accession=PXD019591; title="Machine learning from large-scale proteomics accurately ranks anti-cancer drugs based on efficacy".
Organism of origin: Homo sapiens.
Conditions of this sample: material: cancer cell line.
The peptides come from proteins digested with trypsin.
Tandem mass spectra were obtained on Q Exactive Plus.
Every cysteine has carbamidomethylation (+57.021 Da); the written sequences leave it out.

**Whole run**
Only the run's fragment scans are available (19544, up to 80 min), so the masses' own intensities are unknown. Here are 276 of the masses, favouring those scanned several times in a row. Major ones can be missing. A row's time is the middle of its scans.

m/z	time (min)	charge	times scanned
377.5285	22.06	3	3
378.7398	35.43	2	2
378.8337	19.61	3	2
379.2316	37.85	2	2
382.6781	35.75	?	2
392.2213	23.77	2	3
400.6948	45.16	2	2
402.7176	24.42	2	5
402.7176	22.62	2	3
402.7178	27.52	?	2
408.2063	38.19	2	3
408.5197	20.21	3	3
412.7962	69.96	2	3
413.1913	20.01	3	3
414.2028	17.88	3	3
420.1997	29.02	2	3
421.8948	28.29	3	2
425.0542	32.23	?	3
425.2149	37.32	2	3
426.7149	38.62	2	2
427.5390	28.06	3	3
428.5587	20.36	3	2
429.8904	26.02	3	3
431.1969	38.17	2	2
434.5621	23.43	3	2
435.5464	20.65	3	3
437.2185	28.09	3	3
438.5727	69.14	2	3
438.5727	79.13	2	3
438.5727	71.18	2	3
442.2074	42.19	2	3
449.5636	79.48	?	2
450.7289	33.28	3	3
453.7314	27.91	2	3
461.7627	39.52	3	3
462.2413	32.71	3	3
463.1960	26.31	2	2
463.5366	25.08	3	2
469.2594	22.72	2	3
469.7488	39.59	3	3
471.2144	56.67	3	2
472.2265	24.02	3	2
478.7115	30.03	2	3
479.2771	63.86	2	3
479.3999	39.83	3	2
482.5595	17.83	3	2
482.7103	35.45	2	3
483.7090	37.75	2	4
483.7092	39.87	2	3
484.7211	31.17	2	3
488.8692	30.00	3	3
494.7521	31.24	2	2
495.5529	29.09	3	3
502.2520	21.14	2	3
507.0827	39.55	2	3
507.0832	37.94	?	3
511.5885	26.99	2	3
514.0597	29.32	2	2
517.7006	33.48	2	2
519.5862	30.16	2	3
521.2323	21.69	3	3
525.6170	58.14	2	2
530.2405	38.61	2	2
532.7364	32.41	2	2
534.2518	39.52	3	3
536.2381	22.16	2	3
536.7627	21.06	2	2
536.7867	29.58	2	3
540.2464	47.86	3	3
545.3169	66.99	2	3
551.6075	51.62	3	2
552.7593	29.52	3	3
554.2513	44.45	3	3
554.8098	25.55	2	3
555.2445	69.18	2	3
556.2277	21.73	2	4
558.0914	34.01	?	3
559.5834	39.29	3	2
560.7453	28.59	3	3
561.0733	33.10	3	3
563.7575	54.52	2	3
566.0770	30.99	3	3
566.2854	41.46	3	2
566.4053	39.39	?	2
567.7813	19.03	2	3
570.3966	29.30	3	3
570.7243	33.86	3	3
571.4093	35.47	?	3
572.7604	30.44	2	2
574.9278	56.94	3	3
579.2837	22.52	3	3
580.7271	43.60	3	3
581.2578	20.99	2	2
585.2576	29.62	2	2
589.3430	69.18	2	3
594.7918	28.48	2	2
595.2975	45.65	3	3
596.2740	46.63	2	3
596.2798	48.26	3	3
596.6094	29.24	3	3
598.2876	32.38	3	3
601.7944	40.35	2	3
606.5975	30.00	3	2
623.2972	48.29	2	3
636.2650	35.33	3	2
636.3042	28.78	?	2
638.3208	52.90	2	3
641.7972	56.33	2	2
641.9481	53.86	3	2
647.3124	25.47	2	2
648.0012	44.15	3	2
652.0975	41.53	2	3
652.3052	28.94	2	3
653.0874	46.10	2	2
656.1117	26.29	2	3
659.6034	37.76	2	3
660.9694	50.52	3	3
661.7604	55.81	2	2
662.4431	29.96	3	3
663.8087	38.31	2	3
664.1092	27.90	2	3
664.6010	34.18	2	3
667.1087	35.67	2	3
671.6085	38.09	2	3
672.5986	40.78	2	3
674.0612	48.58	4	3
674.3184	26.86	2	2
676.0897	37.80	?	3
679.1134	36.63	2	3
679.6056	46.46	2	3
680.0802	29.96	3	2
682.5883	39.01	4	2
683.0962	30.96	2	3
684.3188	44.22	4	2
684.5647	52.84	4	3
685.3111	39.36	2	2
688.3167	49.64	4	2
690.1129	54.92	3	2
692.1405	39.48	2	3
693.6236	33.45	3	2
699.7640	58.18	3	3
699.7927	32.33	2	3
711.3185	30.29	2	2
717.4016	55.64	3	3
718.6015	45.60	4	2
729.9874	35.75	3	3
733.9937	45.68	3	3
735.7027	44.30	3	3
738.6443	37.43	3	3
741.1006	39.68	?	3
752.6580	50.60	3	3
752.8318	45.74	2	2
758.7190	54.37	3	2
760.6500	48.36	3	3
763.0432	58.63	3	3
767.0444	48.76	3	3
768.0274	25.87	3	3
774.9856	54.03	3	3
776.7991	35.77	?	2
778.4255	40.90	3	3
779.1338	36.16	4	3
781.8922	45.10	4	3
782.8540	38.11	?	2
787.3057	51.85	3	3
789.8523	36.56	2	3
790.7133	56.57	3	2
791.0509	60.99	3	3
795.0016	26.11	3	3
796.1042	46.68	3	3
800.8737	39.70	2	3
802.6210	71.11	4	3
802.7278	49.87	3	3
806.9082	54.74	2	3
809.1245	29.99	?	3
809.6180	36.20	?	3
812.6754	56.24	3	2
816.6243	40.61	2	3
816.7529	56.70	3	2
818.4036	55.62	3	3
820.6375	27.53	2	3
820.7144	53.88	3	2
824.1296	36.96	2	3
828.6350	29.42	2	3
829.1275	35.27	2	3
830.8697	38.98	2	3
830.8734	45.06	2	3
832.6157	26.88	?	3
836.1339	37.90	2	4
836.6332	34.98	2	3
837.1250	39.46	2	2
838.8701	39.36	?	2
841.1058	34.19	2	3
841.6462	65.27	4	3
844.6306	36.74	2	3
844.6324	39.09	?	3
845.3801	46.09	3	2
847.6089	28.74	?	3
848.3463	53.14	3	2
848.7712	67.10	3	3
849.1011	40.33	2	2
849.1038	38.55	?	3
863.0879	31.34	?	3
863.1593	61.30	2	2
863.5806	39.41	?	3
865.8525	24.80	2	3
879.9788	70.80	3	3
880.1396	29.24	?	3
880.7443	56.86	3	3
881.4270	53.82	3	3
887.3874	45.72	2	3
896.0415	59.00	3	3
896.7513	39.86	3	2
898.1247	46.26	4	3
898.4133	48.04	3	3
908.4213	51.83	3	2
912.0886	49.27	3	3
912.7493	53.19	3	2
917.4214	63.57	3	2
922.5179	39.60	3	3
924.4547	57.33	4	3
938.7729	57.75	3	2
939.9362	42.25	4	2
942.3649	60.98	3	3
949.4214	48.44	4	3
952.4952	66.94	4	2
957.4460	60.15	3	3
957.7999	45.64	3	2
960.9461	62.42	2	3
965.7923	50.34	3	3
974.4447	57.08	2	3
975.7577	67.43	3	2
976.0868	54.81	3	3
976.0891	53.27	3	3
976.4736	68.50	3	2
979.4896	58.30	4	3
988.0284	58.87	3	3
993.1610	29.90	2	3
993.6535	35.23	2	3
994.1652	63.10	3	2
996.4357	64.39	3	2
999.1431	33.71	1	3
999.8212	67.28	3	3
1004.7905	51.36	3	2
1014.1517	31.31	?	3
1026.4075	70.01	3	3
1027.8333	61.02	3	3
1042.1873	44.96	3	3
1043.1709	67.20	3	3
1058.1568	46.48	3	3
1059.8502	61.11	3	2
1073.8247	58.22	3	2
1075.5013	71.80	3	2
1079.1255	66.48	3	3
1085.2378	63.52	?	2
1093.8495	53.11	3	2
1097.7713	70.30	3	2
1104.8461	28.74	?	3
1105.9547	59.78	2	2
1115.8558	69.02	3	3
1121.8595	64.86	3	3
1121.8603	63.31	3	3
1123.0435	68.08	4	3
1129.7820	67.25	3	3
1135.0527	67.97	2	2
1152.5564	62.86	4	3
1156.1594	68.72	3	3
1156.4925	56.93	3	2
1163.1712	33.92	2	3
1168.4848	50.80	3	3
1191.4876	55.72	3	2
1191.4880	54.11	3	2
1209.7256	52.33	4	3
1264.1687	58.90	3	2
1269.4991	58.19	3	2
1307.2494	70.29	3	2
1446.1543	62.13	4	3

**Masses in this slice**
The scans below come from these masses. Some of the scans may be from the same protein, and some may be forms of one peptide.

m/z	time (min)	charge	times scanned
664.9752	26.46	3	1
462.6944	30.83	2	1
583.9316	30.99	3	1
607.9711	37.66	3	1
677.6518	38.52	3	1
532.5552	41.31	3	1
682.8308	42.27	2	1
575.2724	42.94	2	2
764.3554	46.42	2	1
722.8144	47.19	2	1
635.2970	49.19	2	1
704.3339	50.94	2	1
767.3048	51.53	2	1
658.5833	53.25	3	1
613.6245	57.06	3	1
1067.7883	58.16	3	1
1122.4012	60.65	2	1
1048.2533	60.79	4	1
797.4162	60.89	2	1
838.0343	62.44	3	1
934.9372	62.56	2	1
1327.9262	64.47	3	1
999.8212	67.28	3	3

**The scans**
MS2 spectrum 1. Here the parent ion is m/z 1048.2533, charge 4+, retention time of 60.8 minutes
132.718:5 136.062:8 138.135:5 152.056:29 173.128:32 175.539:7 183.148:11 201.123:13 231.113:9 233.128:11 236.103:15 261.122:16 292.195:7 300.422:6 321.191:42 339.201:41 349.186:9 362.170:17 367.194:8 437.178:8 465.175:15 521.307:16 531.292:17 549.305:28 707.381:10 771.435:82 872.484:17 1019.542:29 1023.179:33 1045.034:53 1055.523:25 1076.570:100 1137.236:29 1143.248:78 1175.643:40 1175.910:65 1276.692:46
Annotated peaks: a2 173.128; b2 201.123; internal PY-CO 233.128; internal PY 261.122; internal PYT 362.170; internal SS[Phospho]PI 465.175; y13^2 707.381; y7 771.435; y8 872.484; y9 1019.542; y29^3 1023.179; y20^2 1045.034; y30^3 1055.523; y10 1076.570; y11 1175.643; y33^3 1175.910; y12 1276.692
Matches:
  TVSS[Phospho]PIPYTPS[Phospho]PSSSRPISPGLSYASHTVGFTPPTSLTR, probability 20%
  TVSS[Phospho]PIPYTPSPSSSRPIS[Phospho]PGLSYASHTVGFTPPTSLTR, probability 15%
  TVSS[Phospho]PIPYT[Phospho]PSPSSSRPISPGLSYASHTVGFTPPTSLTR, probability 15%
  none of these, probability 50%
The site of the modification is ambiguous.

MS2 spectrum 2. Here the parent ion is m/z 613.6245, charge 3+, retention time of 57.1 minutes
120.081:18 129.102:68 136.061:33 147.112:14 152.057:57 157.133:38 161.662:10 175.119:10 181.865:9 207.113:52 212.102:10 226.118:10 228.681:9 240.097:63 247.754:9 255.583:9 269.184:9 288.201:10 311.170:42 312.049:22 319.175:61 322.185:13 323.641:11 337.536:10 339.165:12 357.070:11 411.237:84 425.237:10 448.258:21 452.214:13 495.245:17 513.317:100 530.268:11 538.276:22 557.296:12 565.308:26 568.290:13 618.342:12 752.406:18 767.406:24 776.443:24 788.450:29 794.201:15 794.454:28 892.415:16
Annotated peaks: F immonium 120.081; a2 157.133; y1 175.119; y2 288.201; b3 322.185; b8-H3PO4^2 425.237; y8^2 495.245; y4 513.317; b5-H2O 538.276; b7-H3PO4 752.406; y7-H3PO4 794.454; y7 892.415
Matches:
  ALHSFIT[Phospho]PPTT[Phospho]PQLR, probability 45%
  ALHS[Phospho]FITPPTT[Phospho]PQLR, probability 30%
  ALHSFIT[Phospho]PPT[Phospho]TPQLR, probability 10%
  ALHS[Phospho]FITPPT[Phospho]TPQLR, probability 5%
The site of the modification is ambiguous.

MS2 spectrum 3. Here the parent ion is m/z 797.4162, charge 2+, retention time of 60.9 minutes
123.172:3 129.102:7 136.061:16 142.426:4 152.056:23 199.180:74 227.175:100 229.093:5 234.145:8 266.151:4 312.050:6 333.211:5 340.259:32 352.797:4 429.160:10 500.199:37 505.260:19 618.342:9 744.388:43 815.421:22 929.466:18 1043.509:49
Annotated peaks: y1-H2O 129.102; a2 199.180; b2 227.175; internal NN 229.093; y2 234.145; y3 333.211; b3 340.259; y5 505.260; y6 618.342; y8-H3PO4 744.388; y9-H3PO4 815.421; y10-H3PO4 929.466; y11-H3PO4 1043.509
Matches:
  LLLINNAGS[Phospho]LGDVSK, probability 99%

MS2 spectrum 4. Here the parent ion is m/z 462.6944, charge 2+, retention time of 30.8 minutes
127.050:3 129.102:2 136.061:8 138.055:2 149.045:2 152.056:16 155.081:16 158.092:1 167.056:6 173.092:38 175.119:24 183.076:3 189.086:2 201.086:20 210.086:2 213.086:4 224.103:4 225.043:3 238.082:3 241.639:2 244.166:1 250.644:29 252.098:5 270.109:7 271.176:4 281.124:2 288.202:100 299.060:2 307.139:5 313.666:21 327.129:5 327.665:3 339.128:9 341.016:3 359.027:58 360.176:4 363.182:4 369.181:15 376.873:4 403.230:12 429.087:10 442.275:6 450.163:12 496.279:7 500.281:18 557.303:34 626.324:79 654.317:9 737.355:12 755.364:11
Annotated peaks: internal GP 155.081; y1-NH3 158.092; a2 173.092; y1 175.119; b2-H2O 183.076; b2 201.086; internal PD 213.086; y4-H2O^2 241.639; y4^2 250.644; b3-H3PO4 270.109; y2-NH3 271.176; y2 288.202; y6-H3PO4^2 313.666; b4-H3PO4 327.129; y3 403.230; y4 500.281; y5 557.303; y6-H3PO4 626.324; y7-H3PO4 755.364
Matches:
  AES[Phospho]GPDLR, probability 99%

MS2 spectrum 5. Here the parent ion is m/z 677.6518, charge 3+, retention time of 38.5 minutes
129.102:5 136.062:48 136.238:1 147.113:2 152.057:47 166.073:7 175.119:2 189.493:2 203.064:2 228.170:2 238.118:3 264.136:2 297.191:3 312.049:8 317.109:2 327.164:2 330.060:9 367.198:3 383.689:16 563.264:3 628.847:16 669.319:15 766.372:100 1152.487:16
Annotated peaks: y1-H2O 129.102; y1 147.113; internal DS 203.064; b2 228.170; b3-H3PO4 297.191; internal DSN 317.109; y3 367.198; y7^2 383.689; b5 563.264; y6 669.319; y7 766.372; b11 1152.487
Matches:
  KVS[Phospho]PASSVDSNIPSSQGYK, probability 80%
  none of these, probability 20%

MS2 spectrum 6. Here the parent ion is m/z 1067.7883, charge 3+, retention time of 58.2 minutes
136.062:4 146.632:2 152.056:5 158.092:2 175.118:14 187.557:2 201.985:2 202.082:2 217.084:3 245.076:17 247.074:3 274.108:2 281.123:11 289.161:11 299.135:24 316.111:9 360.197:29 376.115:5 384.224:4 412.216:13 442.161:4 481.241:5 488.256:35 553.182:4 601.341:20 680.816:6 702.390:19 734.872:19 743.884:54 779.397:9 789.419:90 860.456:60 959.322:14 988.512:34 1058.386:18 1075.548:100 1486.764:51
Annotated peaks: y1-NH3 158.092; y1 175.118; internal SN 202.082; internal ED-CO 217.084; internal ED 245.076; internal MD 247.074; internal PSN-H2O 281.123; y2 289.161; internal PSN 299.135; internal DEA 316.111; y3 360.197; internal MDE 376.115; internal PSNL 412.216; y4 488.256; y5 601.341; y6 702.390; y14-H2O^2 734.872; y14^2 743.884; y15^2 779.397; y7 789.419; y8 860.456; b9-H3PO4 959.322; y9 988.512; b10-H3PO4 1058.386; y10 1075.548; y14 1486.764
Matches:
  SGEDES[Phospho]QEDVLMDEAPSNLSQASTLQANR, probability 75%
  S[Phospho]GEDESQEDVLMDEAPSNLSQASTLQANR, probability 25%
The site of the modification is ambiguous.

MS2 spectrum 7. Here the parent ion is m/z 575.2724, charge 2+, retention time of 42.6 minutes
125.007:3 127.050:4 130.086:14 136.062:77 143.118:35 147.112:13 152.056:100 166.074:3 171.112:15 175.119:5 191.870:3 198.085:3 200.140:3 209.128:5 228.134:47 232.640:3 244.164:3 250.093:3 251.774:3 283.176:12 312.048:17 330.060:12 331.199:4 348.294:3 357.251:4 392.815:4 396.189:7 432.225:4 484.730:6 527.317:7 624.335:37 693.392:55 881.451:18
Annotated peaks: y1-NH3 130.086; a2 143.118; y1 147.112; b2 171.112; a3 200.140; b3 228.134; y2 244.164; y3 331.199; y7^2 396.189; y5 527.317; y7-H3PO4 693.392; y9-H3PO4 881.451
Matches:
  AVGMPS[Phospho]PVSPK, probability 99%

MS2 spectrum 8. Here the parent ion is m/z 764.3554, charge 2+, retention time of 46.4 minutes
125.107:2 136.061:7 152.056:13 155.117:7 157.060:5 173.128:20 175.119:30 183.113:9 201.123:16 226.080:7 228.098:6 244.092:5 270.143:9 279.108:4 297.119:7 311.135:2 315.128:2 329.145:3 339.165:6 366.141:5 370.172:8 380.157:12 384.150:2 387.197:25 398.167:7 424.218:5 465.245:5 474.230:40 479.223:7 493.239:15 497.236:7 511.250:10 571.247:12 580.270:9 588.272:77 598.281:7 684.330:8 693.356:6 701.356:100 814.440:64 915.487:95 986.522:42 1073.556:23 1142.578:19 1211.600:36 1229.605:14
Annotated peaks: a2 173.128; y1 175.119; b2-H2O 183.113; b2 201.123; b3-H2O 270.143; y3-NH3 370.172; y3 387.197; y4 474.230; y5-NH3 571.247; y5 588.272; y6-NH3 684.330; y6 701.356; y7 814.440; y8 915.487; y9 986.522; y10 1073.556; y11-H3PO4 1142.578; y12-H3PO4 1229.605
Matches:
  LSSS[Phospho]SATLLNSPDR, probability 65%
  LSS[Phospho]SSATLLNSPDR, probability 30%
The site of the modification is ambiguous.

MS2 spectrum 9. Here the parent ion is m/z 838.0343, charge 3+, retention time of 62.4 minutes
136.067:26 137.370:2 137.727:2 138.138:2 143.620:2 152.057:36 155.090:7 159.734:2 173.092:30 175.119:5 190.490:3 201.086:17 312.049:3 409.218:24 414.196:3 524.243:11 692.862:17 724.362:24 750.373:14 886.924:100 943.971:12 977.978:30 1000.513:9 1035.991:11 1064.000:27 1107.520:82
Annotated peaks: a2 173.092; y1 175.119; b2 201.086; y3 409.218; y4 524.243; y11^2 692.862; y6 724.362; y12^2 750.373; y15^2 886.924; y17-H3PO4^2 977.978; y8 1000.513; y19-H3PO4^2 1064.000; y20-H3PO4^2 1107.520
Matches:
  AESGDS[Phospho]LGSEDRDLLYSIDAYR, probability 98%

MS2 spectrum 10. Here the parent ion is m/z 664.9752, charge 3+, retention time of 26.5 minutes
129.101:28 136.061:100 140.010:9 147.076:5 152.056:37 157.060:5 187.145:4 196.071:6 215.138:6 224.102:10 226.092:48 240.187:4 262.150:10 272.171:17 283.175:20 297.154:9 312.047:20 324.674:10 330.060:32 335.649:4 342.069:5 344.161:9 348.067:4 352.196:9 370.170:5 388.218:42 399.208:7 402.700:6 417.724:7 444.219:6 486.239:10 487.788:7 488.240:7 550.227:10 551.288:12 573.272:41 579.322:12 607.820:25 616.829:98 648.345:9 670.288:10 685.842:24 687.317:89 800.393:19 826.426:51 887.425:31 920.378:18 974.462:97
Annotated peaks: a2 147.076; b2-H2O 157.060; y2 262.150; internal PGK 283.175; internal PQA 297.154; y6-NH3^2 335.649; b3 342.069; y6^2 344.161; y3 399.208; y8^2 444.219; y4 486.239; y16^3 551.288; y5 573.272; internal PGKPQA 579.322; y6-NH3 670.288; y6 687.317; y7 800.393; y16^2 826.426; y8 887.425; b9 920.378; y9 974.462
Matches:
  SSS[Phospho]PGKPQAVSSLNSSHSR, probability 45%
  S[Phospho]SSPGKPQAVSSLNSSHSR, probability 30%
  SS[Phospho]SPGKPQAVSSLNSSHSR, probability 25%
The site of the modification is ambiguous.

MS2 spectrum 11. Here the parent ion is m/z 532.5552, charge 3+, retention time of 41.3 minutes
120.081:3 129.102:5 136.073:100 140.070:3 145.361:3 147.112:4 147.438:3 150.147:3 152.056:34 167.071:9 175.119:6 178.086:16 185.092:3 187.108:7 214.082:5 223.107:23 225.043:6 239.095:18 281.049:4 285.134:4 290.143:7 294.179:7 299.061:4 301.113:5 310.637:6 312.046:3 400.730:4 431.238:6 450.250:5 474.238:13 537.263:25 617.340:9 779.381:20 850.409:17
Annotated peaks: F immonium 120.081; y1-H2O 129.102; Y immonium 136.073; y1 147.112; a2 223.107; internal FH 285.134; y2 294.179; y3 431.238; y8^2 474.238; y10-H3PO4^2 537.263; y6 779.381; y7 850.409
Matches:
  YSSSGS[Phospho]PANSFHFK, probability 80%
  YS[Phospho]SSGSPANSFHFK, probability 5%
  YSS[Phospho]SGSPANSFHFK, probability 5%
The site of the modification is ambiguous.

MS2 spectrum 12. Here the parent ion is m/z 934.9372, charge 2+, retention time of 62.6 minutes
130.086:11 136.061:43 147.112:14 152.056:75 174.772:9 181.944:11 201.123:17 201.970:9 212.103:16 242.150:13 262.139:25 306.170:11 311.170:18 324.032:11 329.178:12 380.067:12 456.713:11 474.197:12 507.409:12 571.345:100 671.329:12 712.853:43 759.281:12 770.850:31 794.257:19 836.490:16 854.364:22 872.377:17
Annotated peaks: y1-NH3 130.086; y1 147.112; internal PGG 212.103; b3 242.150; y2 262.139; b4-H2O 311.170; b4 329.178; internal PGGFD 474.197; y5 571.345; y14^2 770.850
Matches:
  GALSPGGFDDS[Phospho]TLPLVDK, probability 60%
  GALSPGGFDDST[Phospho]LPLVDK, probability 30%
The site of the modification is ambiguous.

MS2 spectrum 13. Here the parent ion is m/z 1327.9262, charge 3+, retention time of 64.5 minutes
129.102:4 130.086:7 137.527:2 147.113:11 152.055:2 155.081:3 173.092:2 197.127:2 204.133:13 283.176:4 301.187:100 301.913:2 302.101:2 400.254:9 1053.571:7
Annotated peaks: y1-H2O 129.102; y1-NH3 130.086; y1 147.113; b2-H2O 155.081; b2 173.092; internal VP 197.127; y2 204.133; y3-H2O 283.176; y3 301.187; y4 400.254; y10 1053.571
Matches:
  TAGEDTGVIYPSVEDSQEVCTTSFSTS[Phospho]PPSQLMVPGK, probability 30%
  TAGEDTGVIYPSVEDSQEVCTTSFS[Phospho]TSPPSQLMVPGK, probability 5%
  none of these, probability 65%
The site of the modification is ambiguous.

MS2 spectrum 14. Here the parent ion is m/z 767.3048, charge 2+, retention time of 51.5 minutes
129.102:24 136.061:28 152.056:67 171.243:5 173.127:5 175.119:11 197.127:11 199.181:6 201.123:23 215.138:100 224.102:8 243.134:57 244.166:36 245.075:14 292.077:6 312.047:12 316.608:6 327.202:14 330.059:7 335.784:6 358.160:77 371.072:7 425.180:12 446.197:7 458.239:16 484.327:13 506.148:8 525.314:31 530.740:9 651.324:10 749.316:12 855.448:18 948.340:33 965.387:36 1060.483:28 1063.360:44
Annotated peaks: y1-H2O 129.102; a2 215.138; b2 243.134; y2 244.166; internal ED 245.075; internal CM 292.077; y3-H3PO4 327.202; b3 358.160; y3 425.180; y4-H3PO4 458.239; y6-H3PO4 749.316; y7 948.340; y8-H3PO4 965.387; y8 1063.360
Matches:
  LEDLDTCMMT[Phospho]PK, probability 99%

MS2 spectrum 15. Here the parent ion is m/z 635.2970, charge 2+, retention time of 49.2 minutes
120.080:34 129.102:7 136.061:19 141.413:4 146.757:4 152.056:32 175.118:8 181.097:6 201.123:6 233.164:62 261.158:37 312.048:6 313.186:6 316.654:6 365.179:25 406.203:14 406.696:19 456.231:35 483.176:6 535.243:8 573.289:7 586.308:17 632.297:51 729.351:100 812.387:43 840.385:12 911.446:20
Annotated peaks: F immonium 120.080; y1 175.118; a2 233.164; b2 261.158; y6^2 316.654; y7^2 365.179; y4 406.203; y8-H3PO4^2 406.696; y9-H3PO4^2 456.231; y5 535.243; prec-H3PO4^2 586.308; y6 632.297; y7 729.351; y8-H3PO4 812.387; y9-H3PO4 911.446
Matches:
  LFVT[Phospho]PPEGSSR, probability 99%

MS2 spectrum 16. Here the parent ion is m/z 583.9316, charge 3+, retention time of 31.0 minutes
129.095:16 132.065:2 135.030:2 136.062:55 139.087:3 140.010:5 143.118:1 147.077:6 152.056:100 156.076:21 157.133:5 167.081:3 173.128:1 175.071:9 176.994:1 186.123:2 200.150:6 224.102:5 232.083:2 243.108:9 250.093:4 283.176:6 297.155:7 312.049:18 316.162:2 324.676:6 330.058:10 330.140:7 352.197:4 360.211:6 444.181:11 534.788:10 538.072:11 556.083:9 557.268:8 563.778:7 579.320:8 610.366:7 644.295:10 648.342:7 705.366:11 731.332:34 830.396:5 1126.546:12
Annotated peaks: a2 147.077; y1 156.076; b2 175.071; y2 243.108; internal PGK 283.176; internal PQA 297.155; y3 330.140; y4 444.181; y5 557.268; y11^2 563.778; internal PGKPQA 579.320; y6 644.295; y7 731.332; y8 830.396; y11 1126.546
Matches:
  SSS[Phospho]PGKPQAVSSLNSSH, probability 95%

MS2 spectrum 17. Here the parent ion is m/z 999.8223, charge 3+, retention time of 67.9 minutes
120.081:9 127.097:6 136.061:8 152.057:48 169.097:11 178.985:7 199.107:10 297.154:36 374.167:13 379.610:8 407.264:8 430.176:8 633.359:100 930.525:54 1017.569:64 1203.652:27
Annotated peaks: F immonium 120.081; b2-H2O 169.097; internal TP 199.107; internal PAQ 297.154; internal PEF 374.167; y3 407.264; y5 633.359; y8 930.525; y9 1017.569; y11 1203.652
Matches:
  VSES[Phospho]PSPVTTNTPAQFASVSPTVPEFLK, probability 15%
  VSESPS[Phospho]PVTTNTPAQFASVSPTVPEFLK, probability 15%
  VSESPSPVTTNT[Phospho]PAQFASVSPTVPEFLK, probability 10%
  VS[Phospho]ESPSPVTTNTPAQFASVSPTVPEFLK, probability 10%
  none of these, probability 50%
The site of the modification is ambiguous.

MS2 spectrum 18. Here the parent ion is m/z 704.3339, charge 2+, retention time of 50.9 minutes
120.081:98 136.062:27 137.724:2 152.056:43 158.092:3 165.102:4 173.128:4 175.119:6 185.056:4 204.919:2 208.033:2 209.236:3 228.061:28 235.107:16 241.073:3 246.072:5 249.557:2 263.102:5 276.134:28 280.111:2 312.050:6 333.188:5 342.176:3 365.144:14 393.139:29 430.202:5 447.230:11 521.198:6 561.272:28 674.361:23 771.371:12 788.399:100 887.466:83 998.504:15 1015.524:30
Annotated peaks: F immonium 120.081; y1-NH3 158.092; y1 175.119; b2-H2O 228.061; internal DF-CO 235.107; b2 246.072; internal DF 263.102; internal FQ 276.134; y3 333.188; internal QVN 342.176; a3 365.144; b3 393.139; y4-NH3 430.202; y4 447.230; b4 521.198; y5 561.272; y6 674.361; y7-NH3 771.371; y7 788.399; y8 887.466; y9-NH3 998.504; y9 1015.524
Matches:
  [Carbamyl]-SDFQVNLNNASR, probability 90%

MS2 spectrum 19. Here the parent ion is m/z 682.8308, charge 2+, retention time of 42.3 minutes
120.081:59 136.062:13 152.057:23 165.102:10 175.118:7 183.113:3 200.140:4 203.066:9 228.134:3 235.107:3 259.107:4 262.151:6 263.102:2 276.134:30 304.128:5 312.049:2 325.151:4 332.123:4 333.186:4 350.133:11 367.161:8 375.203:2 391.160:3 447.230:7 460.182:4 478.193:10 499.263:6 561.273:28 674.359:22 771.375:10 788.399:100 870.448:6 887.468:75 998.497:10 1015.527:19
Against scan 18, this peptide measures about 43.01 Da lighter. The peaks in common include scan 18's y1, y3, y4, y5, y6, y7, y8 and y9. Shifted by that mass: that scan's b2 to 203.066, b3 to 350.133, b4 to 478.193.
Annotated peaks: F immonium 120.081; y1 175.118; internal QV-CO 200.140; b2 203.066; internal QV 228.134; internal DF-CO 235.107; y2 262.151; internal DF 263.102; internal FQ 276.134; b3-H2O 332.123; y3 333.186; b3 350.133; internal FQV 375.203; internal DFQ 391.160; y4 447.230; b4-H2O 460.182; b4 478.193; y9-H2O^2 499.263; y5 561.273; y6 674.359; y7-NH3 771.375; y7 788.399; y8-NH3 870.448; y8 887.468; y9-NH3 998.497; y9 1015.527
Matches:
  SDFQVNLNNASR, probability 99%

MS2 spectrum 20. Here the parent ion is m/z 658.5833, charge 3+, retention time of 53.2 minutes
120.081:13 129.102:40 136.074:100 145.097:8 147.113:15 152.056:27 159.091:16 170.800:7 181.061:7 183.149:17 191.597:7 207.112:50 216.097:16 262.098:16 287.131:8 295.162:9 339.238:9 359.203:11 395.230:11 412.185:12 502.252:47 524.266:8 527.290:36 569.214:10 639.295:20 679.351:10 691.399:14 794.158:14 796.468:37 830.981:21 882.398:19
Annotated peaks: F immonium 120.081; y1-H2O 129.102; Y immonium 136.074; y1 147.113; W immonium 159.091; y3 395.230; y4 524.266; y5 639.295; y7 882.398
Matches:
  GGGGYTCQS[Phospho]GSGWDEFTK, probability 40%
  GGGGYTCQSGS[Phospho]GWDEFTK, probability 25%
  GGGGY[Phospho]TCQSGSGWDEFTK, probability 10%
  GGGGYT[Phospho]CQSGSGWDEFTK, probability 10%
The site of the modification is ambiguous.

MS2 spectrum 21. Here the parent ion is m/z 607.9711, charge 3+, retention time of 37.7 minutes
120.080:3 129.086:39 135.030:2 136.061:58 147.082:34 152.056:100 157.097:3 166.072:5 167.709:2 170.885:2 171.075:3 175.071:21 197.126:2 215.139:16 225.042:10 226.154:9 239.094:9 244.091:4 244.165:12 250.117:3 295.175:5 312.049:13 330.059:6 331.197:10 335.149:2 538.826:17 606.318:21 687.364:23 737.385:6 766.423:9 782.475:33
Annotated peaks: y3-H2O^2 157.097; b2 175.071; y2-H2O 226.154; b3-H2O 244.091; y2 244.165; y3 331.197; y10-H3PO4^2 538.826; y13^2 737.385; y7 782.475
Matches:
  SSSSTPTS[Phospho]PKPLLQSPK, probability 85%
  none of these, probability 15%

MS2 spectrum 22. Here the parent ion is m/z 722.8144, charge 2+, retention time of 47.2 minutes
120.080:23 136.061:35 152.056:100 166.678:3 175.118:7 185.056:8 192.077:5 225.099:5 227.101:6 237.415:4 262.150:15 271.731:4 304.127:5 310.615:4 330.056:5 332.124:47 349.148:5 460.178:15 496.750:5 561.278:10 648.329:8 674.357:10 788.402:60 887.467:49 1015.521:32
Against scan 19, the neutral mass is about 79.97 Da heavier. Shared peaks include that scan's y1, y2, y5, y6, y7, y8 and y9.
Annotated peaks: F immonium 120.080; y1 175.118; b2-H3PO4 185.056; y2 262.150; b3-H3PO4 332.124; b4-H3PO4 460.178; y5 561.278; y6 674.357; y7 788.402; y8 887.467; y9 1015.521
Matches:
  S[Phospho]DFQVNLNNASR, probability 99%

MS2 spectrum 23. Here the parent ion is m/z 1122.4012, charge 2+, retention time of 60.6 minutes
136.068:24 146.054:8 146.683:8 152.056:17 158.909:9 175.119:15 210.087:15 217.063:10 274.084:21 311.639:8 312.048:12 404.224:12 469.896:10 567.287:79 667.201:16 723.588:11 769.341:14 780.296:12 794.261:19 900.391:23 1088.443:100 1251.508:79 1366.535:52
Annotated peaks: y1 175.119; b2-H3PO4 217.063; b3-H3PO4 274.084; y4 404.224; y5 567.287; b6-H3PO4 667.201; y7 769.341; y8 900.391; y10 1088.443; y11 1251.508; y12 1366.535
Matches:
  S[Phospho]M[Oxidation]GYDDLDYGMMSDYGTAR, probability 99%

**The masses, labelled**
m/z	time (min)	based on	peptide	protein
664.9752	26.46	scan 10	SSS[Phospho]PGKPQAVSSLNSSHSR (site uncertain)	AFF4
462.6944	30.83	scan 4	AES[Phospho]GPDLR	DSP
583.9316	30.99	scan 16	SSS[Phospho]PGKPQAVSSLNSSH	AFF4
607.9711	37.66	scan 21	SSSSTPTS[Phospho]PKPLLQSPK	CARMIL1
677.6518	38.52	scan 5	KVS[Phospho]PASSVDSNIPSSQGYK (uncertain)	AFF4, if the peptide is right
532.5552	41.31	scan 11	YSSSGS[Phospho]PANSFHFK (site uncertain)	EEF2K
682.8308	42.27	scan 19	SDFQVNLNNASR	CTNND1
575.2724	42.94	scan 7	AVGMPS[Phospho]PVSPK	AFF4
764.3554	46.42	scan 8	LSSS[Phospho]SATLLNSPDR (site uncertain)	MAP7
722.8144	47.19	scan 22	S[Phospho]DFQVNLNNASR	CTNND1
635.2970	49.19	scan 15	LFVT[Phospho]PPEGSSR	MAP7
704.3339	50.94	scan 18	[Carbamyl]-SDFQVNLNNASR	CTNND1
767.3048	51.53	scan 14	LEDLDTCMMT[Phospho]PK	CARMIL1
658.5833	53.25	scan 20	GGGGYTCQS[Phospho]GSGWDEFTK (site uncertain)	DSP
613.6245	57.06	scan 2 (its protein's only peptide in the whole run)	ALHSFIT[Phospho]PPTT[Phospho]PQLR (site uncertain)	KSR1 (rests on one peptide)
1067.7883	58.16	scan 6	SGEDES[Phospho]QEDVLMDEAPSNLSQASTLQANR (site uncertain)	HUWE1
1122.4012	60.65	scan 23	S[Phospho]M[Oxidation]GYDDLDYGMMSDYGTAR	CTNND1
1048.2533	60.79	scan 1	TVSS[Phospho]PIPYTPS[Phospho]PSSSRPISPGLSYASHTVGFTPPTSLTR (only a guess)	CCDC6, if the peptide is right
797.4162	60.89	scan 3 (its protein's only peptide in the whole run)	LLLINNAGS[Phospho]LGDVSK	SPR (rests on one peptide)
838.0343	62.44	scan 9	AESGDS[Phospho]LGSEDRDLLYSIDAYR	ANLN
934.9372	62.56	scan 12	GALSPGGFDDS[Phospho]TLPLVDK (site uncertain)	ARVCF
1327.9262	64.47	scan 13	TAGEDTGVIYPSVEDSQEVCTTSFSTS[Phospho]PPSQLMVPGK (only a guess)	ATG13 (or a close relative), if the peptide is right
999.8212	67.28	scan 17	VSES[Phospho]PSPVTTNTPAQFASVSPTVPEFLK (only a guess)	MRTFB, if the peptide is right

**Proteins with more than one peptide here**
- Scans 4 and 20: 2 peptides of Desmoplakin (DSP, P15924). These scans cover residues 20-27 and 168-185 of its 2871 residues.
- Scans 7, 10 and 16: 3 peptides of AF4/FMR2 family member 4 (AFF4, Q9UHB7). These scans cover residues 178-196 and 1050-1060 of its 1163 residues. Scan 5 may belong here too.
- Scans 8 and 15: 2 peptides of Ensconsin (MAP7, Q14244). These scans cover residues 199-212 and 274-284 of its 749 residues.
- Scans 14 and 21: 2 peptides of F-actin-uncapping protein LRRC16A (CARMIL1, Q5VZK9). These scans cover residues 907-918 and 1247-1263 of its 1371 residues.
- Scans 18, 19, 22 and 23: 2 peptides of Catenin delta-1 (CTNND1, O60716). These scans cover residues 288-306 and 847-858 of its 968 residues.